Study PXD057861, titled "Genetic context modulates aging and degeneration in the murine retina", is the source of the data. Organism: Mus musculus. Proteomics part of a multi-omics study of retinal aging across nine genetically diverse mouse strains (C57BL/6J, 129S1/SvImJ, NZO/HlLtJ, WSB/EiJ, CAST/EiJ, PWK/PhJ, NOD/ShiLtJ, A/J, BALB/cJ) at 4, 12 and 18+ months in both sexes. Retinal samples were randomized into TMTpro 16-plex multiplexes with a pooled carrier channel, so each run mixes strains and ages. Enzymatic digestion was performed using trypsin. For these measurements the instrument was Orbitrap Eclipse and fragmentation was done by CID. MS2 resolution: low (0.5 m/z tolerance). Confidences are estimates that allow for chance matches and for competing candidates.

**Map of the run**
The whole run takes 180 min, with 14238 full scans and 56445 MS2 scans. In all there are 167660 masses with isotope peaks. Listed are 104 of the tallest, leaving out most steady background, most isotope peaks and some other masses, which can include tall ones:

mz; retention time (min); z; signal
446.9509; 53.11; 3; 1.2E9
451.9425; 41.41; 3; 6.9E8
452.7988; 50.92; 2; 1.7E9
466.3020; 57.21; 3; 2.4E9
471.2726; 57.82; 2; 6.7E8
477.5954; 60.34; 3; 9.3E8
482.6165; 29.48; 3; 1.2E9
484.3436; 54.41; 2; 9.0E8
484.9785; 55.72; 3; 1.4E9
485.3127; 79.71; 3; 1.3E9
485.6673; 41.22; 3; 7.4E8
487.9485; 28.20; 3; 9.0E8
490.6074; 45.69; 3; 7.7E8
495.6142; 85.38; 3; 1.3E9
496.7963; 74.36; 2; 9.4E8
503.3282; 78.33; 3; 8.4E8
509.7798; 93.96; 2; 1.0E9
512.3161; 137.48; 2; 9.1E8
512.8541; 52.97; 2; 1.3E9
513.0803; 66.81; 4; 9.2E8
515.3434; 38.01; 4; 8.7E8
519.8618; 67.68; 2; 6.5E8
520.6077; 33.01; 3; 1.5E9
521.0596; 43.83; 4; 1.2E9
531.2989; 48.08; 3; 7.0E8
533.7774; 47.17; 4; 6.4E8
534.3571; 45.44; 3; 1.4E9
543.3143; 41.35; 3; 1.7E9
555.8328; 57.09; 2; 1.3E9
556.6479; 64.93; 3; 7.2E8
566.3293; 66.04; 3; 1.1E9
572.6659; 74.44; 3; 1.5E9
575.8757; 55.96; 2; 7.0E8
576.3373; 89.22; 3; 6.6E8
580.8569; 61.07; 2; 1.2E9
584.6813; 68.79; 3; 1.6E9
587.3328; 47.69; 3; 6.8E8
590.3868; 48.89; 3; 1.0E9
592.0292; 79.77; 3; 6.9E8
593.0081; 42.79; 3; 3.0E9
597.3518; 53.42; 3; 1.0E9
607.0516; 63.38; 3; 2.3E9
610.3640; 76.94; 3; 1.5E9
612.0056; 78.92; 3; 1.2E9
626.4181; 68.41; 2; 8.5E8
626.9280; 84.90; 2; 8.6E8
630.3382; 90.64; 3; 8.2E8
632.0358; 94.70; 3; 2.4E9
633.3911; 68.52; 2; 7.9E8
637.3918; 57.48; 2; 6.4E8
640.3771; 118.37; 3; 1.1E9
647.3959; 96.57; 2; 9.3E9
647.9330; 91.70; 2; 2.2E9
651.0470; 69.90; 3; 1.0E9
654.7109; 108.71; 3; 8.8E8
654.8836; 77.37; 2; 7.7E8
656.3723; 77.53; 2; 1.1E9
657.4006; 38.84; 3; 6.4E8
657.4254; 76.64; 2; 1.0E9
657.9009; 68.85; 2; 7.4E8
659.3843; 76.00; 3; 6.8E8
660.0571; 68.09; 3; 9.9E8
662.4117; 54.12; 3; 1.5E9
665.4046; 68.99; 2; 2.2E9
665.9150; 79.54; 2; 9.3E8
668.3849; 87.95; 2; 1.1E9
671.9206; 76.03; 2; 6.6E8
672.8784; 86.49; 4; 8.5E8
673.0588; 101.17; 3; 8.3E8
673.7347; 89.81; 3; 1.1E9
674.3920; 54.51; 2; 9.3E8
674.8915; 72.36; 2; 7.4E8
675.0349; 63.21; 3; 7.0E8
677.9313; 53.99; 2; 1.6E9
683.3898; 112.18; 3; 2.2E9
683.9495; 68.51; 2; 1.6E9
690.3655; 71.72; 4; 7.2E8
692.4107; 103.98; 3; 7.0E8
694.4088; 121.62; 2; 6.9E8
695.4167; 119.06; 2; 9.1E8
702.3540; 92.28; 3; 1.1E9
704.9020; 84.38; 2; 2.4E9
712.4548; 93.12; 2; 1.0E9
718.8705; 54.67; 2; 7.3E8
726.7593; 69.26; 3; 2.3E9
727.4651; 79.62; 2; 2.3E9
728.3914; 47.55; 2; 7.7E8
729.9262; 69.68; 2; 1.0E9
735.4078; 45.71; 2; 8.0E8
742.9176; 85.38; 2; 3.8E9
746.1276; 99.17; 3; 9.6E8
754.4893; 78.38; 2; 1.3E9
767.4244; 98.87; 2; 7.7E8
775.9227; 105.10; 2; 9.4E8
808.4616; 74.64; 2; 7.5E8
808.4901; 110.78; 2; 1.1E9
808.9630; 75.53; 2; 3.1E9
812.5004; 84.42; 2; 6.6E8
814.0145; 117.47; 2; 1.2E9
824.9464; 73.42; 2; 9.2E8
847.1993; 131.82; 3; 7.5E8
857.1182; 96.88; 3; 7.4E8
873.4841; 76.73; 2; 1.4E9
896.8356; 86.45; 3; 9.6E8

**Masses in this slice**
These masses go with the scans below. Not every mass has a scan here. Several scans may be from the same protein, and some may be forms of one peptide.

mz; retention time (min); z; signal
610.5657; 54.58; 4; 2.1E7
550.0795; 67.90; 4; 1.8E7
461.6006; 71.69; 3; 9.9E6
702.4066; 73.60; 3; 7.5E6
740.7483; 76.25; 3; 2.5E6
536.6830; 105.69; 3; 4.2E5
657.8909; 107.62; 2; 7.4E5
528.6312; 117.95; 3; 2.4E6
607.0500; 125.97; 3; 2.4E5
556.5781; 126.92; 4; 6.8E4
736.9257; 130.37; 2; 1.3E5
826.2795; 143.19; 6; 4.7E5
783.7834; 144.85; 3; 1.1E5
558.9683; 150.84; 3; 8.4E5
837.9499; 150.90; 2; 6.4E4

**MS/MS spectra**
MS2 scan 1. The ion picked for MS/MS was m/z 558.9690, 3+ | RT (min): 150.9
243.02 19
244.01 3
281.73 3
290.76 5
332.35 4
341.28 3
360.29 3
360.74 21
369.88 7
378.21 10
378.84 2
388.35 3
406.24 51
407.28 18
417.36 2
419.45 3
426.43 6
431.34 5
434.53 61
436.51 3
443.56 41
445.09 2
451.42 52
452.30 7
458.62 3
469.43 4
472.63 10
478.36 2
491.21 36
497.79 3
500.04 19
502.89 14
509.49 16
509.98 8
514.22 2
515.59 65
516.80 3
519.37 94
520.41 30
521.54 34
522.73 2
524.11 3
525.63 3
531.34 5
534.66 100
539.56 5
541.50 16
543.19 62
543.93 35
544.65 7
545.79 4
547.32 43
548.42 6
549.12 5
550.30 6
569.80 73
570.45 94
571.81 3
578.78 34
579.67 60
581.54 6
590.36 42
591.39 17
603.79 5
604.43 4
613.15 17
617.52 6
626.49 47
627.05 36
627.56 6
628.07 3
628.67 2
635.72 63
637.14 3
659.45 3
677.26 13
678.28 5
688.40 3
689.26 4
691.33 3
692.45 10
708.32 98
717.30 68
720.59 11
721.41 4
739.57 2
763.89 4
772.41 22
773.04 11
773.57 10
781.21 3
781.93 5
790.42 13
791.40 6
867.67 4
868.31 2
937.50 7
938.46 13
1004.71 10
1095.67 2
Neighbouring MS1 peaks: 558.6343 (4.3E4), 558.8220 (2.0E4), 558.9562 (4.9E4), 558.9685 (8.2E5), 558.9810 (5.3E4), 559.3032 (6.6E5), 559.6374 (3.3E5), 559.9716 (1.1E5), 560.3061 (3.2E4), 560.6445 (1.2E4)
Peak assignments: 451.42 y(1), 443.56 y(5)++, 500.04 y(6)++, 543.19 y(7)++, 578.78 y(8)++, 635.72 y(9)++, 717.30 y(10)++, 243.02 b(2), 406.24 b(3), 519.37 b(4), 590.36 b(5), 677.26 b(6), 790.42 b(7), 937.50 b(8), 1095.67 b(10), 613.15 b(11)++, 720.59 y(4)-H2O, 378.21 a(3), 772.41 b(7)-H2O or y(11)-H2O++, 407.28 b(3) M+1, 452.30 y(1) M+1, 520.41 b(4) M+1, 591.39 b(5) M+1, 678.28 b(6) M+1, 721.41 y(4)-H2O M+1, 791.40 b(7) M+1
Top hit: [+42.0106]-AEYLASIFGTEK[+304.2071] 99%

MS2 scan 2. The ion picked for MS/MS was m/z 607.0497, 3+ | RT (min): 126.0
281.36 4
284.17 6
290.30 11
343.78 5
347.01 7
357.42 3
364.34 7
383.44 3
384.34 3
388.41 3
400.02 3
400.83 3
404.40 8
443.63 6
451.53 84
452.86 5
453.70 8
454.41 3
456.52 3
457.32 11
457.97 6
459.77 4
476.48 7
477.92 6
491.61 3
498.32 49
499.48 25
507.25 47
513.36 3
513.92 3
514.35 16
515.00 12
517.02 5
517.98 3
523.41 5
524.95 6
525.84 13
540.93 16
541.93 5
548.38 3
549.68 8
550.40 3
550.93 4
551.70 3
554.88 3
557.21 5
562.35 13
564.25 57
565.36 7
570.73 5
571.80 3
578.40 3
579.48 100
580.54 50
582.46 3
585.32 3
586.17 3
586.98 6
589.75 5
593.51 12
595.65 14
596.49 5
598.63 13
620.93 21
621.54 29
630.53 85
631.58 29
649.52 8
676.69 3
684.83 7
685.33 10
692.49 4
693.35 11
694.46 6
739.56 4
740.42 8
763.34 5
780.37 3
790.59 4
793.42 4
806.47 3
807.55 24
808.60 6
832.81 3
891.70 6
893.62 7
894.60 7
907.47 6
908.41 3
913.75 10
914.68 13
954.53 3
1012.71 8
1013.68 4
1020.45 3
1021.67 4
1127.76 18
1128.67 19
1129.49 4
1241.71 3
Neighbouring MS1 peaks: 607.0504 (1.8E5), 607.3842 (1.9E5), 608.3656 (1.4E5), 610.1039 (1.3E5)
Peak assignments: 451.53 y(1), 579.48 y(2), 290.30 y(2)++, 692.49 y(3), 807.55 y(4), 404.40 y(4)++, 595.65 y(7)++, 630.53 b(3), 913.75 b(5), 457.32 b(5)++, 1012.71 b(6), 507.25 b(6)++, 1127.76 b(7), 564.25 b(7)++, 620.93 b(8)++, 685.33 b(9)++, 562.35 y(2)-NH3, 580.54 y(2) M+1, 631.58 b(3) M+1, 808.60 y(4) M+1, 1013.68 b(6) M+1
Top hit: [+304.2071]-LVIPWVDIQK[+304.2071] 99%

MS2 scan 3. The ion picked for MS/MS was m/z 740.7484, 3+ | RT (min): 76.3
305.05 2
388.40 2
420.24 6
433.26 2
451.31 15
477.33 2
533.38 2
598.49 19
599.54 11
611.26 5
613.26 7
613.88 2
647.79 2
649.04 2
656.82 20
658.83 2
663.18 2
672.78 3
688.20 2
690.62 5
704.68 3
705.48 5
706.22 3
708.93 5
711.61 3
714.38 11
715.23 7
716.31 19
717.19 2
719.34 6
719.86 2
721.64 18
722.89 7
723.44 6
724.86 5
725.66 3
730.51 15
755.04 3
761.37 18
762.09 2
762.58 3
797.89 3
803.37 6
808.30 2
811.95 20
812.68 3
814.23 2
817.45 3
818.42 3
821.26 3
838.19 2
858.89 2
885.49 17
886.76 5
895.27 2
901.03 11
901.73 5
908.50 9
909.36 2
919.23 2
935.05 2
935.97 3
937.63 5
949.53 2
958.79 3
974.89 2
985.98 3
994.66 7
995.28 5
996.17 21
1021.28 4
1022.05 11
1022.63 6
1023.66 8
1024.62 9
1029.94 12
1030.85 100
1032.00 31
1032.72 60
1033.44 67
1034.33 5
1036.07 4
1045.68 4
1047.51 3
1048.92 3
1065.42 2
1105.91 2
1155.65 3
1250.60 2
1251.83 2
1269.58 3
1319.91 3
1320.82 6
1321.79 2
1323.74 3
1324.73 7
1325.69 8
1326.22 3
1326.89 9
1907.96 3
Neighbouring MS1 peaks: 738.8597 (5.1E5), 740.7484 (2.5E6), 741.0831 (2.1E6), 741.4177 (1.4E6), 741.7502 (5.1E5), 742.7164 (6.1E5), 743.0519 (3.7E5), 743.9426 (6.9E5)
Peak assignments: 451.31 y(1), 598.49 y(2), 761.37 y(3), 908.50 y(4), 1155.65 y(6), 1269.58 y(7), 901.03 y(9)++, 420.24 b(1), 533.38 b(4)++, 656.82 b(6)++, 730.51 b(7)++, 811.95 b(8)++, 885.49 b(9)++, 433.26 y(1)-H2O, 721.64 b(7)-H2O++, 909.36 y(4) M+1
Top hit: [+304.2071]-DK[+304.2071]VNC[+57.0215]SFYFK[+304.2071] 99%

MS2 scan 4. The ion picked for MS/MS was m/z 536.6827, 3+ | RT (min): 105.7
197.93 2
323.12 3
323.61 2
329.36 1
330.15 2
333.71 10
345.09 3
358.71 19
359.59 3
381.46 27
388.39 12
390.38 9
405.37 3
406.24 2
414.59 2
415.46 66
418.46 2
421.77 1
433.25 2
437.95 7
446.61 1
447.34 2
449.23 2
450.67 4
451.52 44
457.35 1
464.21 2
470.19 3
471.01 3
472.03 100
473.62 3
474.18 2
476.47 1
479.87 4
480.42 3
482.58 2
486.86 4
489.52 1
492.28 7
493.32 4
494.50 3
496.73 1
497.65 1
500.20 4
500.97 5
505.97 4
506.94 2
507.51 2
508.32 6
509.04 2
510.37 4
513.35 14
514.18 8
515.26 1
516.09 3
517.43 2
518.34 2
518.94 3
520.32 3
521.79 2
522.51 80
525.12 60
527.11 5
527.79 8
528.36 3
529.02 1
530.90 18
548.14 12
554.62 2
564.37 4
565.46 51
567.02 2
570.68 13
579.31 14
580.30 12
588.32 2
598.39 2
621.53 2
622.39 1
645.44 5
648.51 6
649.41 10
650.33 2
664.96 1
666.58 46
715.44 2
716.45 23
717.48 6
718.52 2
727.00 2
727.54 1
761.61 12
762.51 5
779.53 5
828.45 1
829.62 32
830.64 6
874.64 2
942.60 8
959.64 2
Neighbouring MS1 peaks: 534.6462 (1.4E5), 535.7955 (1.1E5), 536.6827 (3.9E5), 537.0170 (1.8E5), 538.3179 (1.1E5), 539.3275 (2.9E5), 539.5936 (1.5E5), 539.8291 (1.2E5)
Peak assignments: 451.52 y(1), 565.46 y(2), 666.58 y(3), 333.71 y(3)++, 779.53 y(4), 482.58 y(6)++, 645.44 b(3), 716.45 b(4), 358.71 b(4)++, 829.62 b(5), 415.46 b(5)++, 942.60 b(6), 472.03 b(6)++, 522.51 b(7)++, 579.31 b(8)++, 648.51 y(3)-H2O, 649.41 y(3)-NH3, 761.61 y(4)-H2O, 381.46 y(4)-H2O++, 513.35 b(7)-H2O++, 570.68 b(8)-H2O++, 390.38 y(4)++ or a(1), 530.90 precursor-H2O+++, 650.33 y(3)-NH3 M+1, 717.48 b(4) M+1, 762.51 y(4)-H2O M+1, 830.64 b(5) M+1
Top hit: [+304.2071]-IVQALLTNK[+304.2071] 99%

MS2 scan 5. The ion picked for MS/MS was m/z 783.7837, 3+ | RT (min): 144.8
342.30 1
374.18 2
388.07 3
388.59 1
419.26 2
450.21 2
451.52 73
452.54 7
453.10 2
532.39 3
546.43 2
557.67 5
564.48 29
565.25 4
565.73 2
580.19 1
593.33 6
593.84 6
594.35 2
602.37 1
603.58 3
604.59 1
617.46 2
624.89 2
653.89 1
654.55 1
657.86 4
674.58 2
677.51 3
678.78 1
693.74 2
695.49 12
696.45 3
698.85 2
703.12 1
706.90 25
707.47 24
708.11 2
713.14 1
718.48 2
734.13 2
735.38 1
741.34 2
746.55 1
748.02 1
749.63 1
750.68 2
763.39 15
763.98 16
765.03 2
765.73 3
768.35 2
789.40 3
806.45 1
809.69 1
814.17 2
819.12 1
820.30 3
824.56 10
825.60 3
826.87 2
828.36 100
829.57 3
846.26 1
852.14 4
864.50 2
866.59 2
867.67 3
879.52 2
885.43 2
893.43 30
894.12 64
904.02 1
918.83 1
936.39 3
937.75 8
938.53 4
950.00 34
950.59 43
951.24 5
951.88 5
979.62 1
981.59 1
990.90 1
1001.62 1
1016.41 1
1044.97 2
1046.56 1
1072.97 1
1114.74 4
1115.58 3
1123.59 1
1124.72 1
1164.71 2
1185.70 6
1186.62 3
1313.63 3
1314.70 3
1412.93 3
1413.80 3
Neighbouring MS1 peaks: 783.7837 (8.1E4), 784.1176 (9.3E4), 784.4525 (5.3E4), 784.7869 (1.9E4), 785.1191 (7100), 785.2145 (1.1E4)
Peak assignments: 451.52 y(1), 564.48 y(2), 695.49 y(3), 824.56 y(4), 937.75 y(5), 532.39 b(2), 603.58 b(3), 674.58 b(4), 789.40 b(5), 1114.74 b(8), 1185.70 b(9), 1313.63 b(10), 1412.93 b(11), 706.90 b(11)++, 763.39 b(12)++, 828.36 b(13)++, 893.43 b(14)++, 950.00 b(15)++, 546.43 y(2)-H2O, 677.51 y(3)-H2O, 452.54 y(1) M+1, 604.59 b(3) M+1, 696.45 y(3) M+1, 825.60 y(4) M+1, 1115.58 b(8) M+1, 1186.62 b(9) M+1, 1314.70 b(10) M+1
Top hit: [+304.2071]-NLAADPDLAQVLEMLK[+304.2071] 99%

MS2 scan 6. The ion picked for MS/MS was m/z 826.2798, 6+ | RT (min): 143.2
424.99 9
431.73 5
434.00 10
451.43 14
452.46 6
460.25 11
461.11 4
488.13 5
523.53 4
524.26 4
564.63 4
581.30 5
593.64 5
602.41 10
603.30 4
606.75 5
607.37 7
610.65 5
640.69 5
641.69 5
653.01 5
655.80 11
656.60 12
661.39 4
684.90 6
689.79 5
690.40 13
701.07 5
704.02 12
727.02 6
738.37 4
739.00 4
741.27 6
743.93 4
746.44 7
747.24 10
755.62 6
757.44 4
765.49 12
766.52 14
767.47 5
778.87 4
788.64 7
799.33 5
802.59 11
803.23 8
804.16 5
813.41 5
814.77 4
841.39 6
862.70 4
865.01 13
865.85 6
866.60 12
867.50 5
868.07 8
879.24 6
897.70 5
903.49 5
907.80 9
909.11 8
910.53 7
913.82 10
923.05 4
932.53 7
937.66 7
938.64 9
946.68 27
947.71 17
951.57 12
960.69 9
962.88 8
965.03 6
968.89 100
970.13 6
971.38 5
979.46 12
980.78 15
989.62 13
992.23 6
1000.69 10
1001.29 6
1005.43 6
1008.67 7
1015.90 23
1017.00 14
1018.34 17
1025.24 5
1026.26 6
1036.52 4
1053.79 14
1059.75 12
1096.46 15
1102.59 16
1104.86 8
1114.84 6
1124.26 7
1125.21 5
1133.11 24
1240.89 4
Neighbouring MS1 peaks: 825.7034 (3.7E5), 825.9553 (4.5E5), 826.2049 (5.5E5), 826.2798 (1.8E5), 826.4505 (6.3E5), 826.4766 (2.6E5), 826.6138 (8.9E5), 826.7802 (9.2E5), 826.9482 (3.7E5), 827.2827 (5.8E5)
Peak assignments: 946.68 y(8), 602.41 b(3), 765.49 b(4), 866.60 b(5), 937.66 b(6), 603.30 b(3) M+1, 867.50 b(5) M+1, 947.71 y(8) M+1
Top hit: [+304.2071]-LALYTAC[+57.0215]GGVNPQQC[+57.0215]LPITLDVGTENEELLK[+304.2071]DPLYIGLR 90%

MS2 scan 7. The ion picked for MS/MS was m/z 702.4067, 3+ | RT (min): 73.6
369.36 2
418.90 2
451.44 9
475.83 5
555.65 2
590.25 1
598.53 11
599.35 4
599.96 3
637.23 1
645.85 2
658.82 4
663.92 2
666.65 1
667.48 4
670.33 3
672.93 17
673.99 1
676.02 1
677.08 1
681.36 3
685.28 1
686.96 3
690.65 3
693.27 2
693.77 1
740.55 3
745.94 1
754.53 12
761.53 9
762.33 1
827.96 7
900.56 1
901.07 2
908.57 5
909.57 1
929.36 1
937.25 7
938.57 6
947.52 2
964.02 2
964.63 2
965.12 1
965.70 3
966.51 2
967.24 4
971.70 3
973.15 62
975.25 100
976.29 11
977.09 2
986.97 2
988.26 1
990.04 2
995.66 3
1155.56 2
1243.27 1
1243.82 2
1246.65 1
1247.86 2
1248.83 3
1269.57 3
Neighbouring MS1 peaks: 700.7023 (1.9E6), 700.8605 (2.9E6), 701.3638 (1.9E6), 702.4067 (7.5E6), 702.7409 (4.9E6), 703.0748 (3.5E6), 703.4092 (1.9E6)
Relative to scan 3, this peptide measures about 115.03 Da lighter. The peaks in common include scan 3's y(1), y(2), y(3), y(4) and y(7). Shifted by that mass, divided by the ion's charge: that scan's b(4)++ to 475.83 (b(3)++ here), b(7)++ to 672.93 (b(6)++ here), b(8)++ to 754.53 (b(7)++ here), b(9)++ to 827.96 (b(8)++ here).
Peak assignments: 451.44 y(1), 598.53 y(2), 761.53 y(3), 908.57 y(4), 995.66 y(5), 1269.57 y(7), 475.83 b(3)++, 672.93 b(6)++, 754.53 b(7)++, 827.96 b(8)++, 663.92 b(6)-H2O++, 762.33 y(3) M+1, 909.57 y(4) M+1
Top hit: [+304.2071]-K[+304.2071]VNC[+57.0215]SFYFK[+304.2071] 99%

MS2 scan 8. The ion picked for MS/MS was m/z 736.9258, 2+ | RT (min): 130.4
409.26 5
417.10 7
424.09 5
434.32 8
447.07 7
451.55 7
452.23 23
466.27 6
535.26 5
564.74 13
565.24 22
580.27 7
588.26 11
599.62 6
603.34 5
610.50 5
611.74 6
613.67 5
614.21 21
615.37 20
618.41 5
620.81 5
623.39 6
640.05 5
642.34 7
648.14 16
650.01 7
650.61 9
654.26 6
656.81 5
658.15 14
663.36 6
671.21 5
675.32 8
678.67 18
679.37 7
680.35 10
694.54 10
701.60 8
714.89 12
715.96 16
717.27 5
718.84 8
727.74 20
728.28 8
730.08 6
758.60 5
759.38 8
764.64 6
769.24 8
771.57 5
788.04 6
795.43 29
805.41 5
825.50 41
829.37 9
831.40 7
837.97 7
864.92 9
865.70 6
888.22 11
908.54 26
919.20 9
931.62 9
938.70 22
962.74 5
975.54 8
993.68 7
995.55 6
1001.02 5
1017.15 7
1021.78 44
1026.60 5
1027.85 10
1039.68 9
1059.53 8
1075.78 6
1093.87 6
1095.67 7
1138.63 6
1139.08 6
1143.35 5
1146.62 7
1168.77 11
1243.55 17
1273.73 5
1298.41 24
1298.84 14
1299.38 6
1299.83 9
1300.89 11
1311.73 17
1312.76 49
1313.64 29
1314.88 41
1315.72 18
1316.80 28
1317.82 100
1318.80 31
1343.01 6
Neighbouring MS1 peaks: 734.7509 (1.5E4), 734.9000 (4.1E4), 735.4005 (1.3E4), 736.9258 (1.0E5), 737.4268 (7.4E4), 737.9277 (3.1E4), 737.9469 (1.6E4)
Peak assignments: 434.32 y(4), 535.26 y(5), 648.14 y(6), 795.43 y(7), 908.54 y(8), 1021.78 y(9), 452.23 b(1), 565.24 b(2), 678.67 b(3), 825.50 b(4), 938.70 b(5), 1039.68 b(6), 1298.84 b(9), 650.61 a(3), 728.28 precursor-H2O++
Top hit: [+304.2071]-FLLFLTGSDR 99%

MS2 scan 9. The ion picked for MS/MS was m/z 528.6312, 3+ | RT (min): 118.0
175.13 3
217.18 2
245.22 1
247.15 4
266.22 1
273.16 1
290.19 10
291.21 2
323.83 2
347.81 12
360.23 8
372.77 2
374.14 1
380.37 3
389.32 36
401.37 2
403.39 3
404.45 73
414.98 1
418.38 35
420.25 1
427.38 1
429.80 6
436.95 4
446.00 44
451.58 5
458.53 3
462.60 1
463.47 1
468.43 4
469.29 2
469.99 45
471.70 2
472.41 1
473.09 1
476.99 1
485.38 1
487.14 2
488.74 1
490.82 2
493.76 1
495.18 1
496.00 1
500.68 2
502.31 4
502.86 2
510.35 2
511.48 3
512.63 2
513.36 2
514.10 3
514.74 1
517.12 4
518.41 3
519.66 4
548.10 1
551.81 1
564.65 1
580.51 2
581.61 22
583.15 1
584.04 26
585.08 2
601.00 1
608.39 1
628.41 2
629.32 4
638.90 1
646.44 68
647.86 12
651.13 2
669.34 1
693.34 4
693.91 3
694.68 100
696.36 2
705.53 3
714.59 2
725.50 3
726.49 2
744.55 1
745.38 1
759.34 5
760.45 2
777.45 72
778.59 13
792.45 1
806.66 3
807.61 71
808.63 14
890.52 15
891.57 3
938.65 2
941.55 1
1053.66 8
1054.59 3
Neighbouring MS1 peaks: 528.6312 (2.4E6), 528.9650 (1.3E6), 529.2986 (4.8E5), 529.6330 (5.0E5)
Peak assignments: 175.13 y(1), 290.19 y(2), 418.38 y(3), 646.44 y(5), 777.45 y(6), 389.32 y(6)++, 890.52 y(7), 446.00 y(7)++, 502.31 y(8)++, 468.43 b(1), 581.61 b(2), 694.68 b(3), 347.81 b(3)++, 807.61 b(4), 404.45 b(4)++, 938.65 b(5), 469.99 b(5)++, 1053.66 b(6), 584.04 b(7)++, 647.86 b(8)++, 705.53 b(9)++, 628.41 y(5)-H2O, 380.37 y(6)-H2O++, 436.95 y(7)-H2O++, 518.41 b(6)-H2O++, 469.29 b(1) M+1, 778.59 y(6) M+1, 808.63 b(4) M+1, 891.57 y(7) M+1, 1054.59 b(6) M+1
Top hit: [+304.2071]-YLLLMDLQDR 99%

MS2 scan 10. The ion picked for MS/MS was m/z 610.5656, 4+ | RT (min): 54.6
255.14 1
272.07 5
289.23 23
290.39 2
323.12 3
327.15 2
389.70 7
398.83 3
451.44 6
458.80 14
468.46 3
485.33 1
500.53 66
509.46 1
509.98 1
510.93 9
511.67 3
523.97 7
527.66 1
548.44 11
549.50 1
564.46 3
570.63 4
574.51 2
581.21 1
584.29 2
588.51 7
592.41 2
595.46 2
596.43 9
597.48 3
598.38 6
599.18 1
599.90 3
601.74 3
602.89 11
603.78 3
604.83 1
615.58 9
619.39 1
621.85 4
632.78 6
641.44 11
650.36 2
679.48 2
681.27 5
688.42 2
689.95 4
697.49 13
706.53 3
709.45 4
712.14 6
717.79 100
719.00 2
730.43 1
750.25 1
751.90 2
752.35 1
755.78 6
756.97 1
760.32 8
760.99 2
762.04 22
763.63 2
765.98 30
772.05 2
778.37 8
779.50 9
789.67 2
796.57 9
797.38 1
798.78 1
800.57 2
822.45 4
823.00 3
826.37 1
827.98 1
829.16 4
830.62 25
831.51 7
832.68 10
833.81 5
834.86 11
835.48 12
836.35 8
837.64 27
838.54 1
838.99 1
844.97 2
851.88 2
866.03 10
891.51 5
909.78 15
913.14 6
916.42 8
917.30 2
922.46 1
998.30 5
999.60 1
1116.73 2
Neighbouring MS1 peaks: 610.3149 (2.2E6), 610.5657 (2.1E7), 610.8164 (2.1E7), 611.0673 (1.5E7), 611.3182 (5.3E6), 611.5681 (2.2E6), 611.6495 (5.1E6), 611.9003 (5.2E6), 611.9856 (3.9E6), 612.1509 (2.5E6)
Peak assignments: no assignments
Top hit: unassigned

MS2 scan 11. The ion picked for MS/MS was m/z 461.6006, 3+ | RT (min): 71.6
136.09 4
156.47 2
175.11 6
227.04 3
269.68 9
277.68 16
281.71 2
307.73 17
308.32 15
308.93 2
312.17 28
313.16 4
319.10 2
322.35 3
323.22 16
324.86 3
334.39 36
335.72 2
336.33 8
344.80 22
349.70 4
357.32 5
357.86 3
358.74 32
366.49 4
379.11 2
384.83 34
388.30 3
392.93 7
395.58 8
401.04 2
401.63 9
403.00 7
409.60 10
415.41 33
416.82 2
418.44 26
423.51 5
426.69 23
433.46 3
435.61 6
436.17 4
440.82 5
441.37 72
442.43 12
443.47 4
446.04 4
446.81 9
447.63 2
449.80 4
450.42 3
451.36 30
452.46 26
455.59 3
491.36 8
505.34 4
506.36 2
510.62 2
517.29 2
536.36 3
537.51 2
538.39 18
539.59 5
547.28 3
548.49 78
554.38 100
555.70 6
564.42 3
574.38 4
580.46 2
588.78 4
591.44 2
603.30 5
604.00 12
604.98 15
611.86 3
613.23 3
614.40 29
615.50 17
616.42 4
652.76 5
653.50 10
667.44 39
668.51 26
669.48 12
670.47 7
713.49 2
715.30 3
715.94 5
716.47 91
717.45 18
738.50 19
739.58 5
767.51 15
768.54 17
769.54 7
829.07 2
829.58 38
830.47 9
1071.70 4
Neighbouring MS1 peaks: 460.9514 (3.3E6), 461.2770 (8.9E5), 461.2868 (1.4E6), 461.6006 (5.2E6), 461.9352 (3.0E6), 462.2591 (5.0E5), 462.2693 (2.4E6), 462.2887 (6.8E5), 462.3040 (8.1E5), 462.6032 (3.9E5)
Peak assignments: 175.11 y(1), 312.17 y(2), 441.37 y(3), 554.38 y(4), 277.68 y(4)++, 667.44 y(5), 334.39 y(5)++, 738.50 y(6), 418.44 y(7)++, 446.81 y(8)++, 491.36 b(1), 548.49 b(2), 323.22 b(3)++, 716.47 b(4), 358.74 b(4)++, 829.58 b(5), 415.41 b(5)++, 1071.70 b(7), 604.98 b(8)++, 442.43 y(3) M+1, 717.45 b(4) M+1, 739.58 y(6) M+1, 830.47 b(5) M+1
Top hit: [+304.2071]-WGPALLEHR 99%

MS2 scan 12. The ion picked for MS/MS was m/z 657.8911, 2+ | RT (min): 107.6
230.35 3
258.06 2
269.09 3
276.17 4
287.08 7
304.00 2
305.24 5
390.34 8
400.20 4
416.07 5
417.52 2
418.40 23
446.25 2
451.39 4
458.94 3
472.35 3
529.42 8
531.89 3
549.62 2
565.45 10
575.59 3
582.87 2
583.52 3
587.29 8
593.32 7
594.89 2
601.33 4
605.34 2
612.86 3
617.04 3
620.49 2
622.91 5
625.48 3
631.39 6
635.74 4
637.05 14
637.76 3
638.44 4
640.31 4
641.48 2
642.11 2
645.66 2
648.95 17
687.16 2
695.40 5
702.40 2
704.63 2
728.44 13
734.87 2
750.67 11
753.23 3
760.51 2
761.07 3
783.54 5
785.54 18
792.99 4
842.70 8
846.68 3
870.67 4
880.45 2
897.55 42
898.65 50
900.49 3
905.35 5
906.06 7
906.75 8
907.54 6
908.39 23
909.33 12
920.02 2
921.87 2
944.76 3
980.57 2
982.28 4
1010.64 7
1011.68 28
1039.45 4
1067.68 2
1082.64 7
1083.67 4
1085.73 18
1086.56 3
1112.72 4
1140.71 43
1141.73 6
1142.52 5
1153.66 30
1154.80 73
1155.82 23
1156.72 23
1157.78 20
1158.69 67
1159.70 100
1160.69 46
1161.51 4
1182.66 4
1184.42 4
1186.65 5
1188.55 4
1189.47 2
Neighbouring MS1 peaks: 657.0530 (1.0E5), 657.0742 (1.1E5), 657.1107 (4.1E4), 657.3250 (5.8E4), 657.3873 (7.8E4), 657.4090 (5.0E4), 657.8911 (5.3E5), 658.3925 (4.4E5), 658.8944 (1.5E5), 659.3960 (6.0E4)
Peak assignments: 750.67 y(6), 897.55 y(7), 418.40 b(1), 565.45 b(2), 728.44 b(3), 785.54 b(4), 898.65 b(5), 1011.68 b(6), 1140.71 b(7), 390.34 a(1), 648.95 precursor-H2O++, 1141.73 b(7) M+1
Top hit: [+304.2071]-LFYGLIER 99%

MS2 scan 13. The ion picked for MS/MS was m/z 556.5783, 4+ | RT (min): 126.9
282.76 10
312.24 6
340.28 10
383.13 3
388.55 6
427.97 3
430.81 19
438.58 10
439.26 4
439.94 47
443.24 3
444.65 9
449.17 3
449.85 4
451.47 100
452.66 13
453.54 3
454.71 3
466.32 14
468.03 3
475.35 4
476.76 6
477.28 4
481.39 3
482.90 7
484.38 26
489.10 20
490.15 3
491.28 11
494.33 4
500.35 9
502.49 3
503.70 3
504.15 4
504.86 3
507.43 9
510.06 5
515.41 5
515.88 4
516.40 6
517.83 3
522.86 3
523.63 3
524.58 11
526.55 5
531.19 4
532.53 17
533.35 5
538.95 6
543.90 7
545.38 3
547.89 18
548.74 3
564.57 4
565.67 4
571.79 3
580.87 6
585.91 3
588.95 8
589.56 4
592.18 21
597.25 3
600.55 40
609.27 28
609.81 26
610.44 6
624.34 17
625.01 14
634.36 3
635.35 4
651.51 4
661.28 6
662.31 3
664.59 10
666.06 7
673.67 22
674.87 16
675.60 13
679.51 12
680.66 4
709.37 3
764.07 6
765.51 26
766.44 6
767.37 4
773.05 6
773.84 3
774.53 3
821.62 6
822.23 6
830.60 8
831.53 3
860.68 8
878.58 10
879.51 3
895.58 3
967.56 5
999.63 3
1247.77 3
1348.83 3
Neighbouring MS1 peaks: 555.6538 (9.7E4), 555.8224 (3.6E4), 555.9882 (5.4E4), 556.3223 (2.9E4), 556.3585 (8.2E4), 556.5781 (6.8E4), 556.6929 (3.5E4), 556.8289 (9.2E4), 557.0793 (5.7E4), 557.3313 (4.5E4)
Peak assignments: 451.47 y(1), 564.57 y(2), 282.76 y(2)++, 679.51 y(3), 340.28 y(3)++, 438.58 y(5)++, 489.10 y(6)++, 524.58 y(7)++, 609.27 y(9)++, 673.67 y(10)++, 634.36 b(3), 765.51 b(4), 878.58 b(5), 439.94 b(5)++, 532.53 b(7)++, 588.95 b(8)++, 1247.77 b(9), 624.34 b(9)++, 1348.83 b(10), 830.60 b(13)++, 600.55 y(9)-H2O++, 664.59 y(10)-H2O++, 452.66 y(1) M+1, 680.66 y(3) M+1, 766.44 b(4) M+1, 879.51 b(5) M+1
Top hit: [+304.2071]-ISEMIQGLATPVDLK[+304.2071] 99%

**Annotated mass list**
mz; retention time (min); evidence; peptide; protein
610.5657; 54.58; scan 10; not assigned; -
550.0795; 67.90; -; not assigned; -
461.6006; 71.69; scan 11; [+304.2071]-WGPALLEHR; Slc6a9
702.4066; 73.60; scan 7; [+304.2071]-K[+304.2071]VNC[+57.0215]SFYFK[+304.2071]; U2af1 (or a close relative)
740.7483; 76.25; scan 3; [+304.2071]-DK[+304.2071]VNC[+57.0215]SFYFK[+304.2071]; U2af1 (or a close relative)
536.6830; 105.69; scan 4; [+304.2071]-IVQALLTNK[+304.2071]; Znfx1
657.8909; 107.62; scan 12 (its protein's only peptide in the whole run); [+304.2071]-LFYGLIER; Paox (rests on one peptide)
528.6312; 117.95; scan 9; [+304.2071]-YLLLMDLQDR; Me1
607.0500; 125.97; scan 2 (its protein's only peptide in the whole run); [+304.2071]-LVIPWVDIQK[+304.2071]; Tbc1d8 (rests on one peptide)
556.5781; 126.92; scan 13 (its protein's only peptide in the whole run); [+304.2071]-ISEMIQGLATPVDLK[+304.2071]; Ints7 (rests on one peptide)
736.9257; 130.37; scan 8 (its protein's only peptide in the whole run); [+304.2071]-FLLFLTGSDR; Herc4 (rests on one peptide)
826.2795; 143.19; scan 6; [+304.2071]-LALYTAC[+57.0215]GGVNPQQC[+57.0215]LPITLDVGTENEELLK[+304.2071]DPLYIGLR; Me1
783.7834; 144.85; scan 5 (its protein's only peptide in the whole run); [+304.2071]-NLAADPDLAQVLEMLK[+304.2071]; Sgsh (rests on one peptide)
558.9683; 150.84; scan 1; [+42.0106]-AEYLASIFGTEK[+304.2071]; U2af1 (or a close relative)
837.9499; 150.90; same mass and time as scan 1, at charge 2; [+42.0106]-AEYLASIFGTEK[+304.2071]; U2af1 (or a close relative)

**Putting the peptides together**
- Scans 1, 3 and 7: 3 peptides of Splicing factor U2AF 35 kDa subunit (U2af1, Q9D883). These scans cover residues 2-23 of its 239 residues. Each could also come from a close relative.
- Scans 6 and 9: 2 peptides of NADP-dependent malic enzyme (Me1, P06801). These scans cover residues 72-81 and 174-212 of its 572 residues.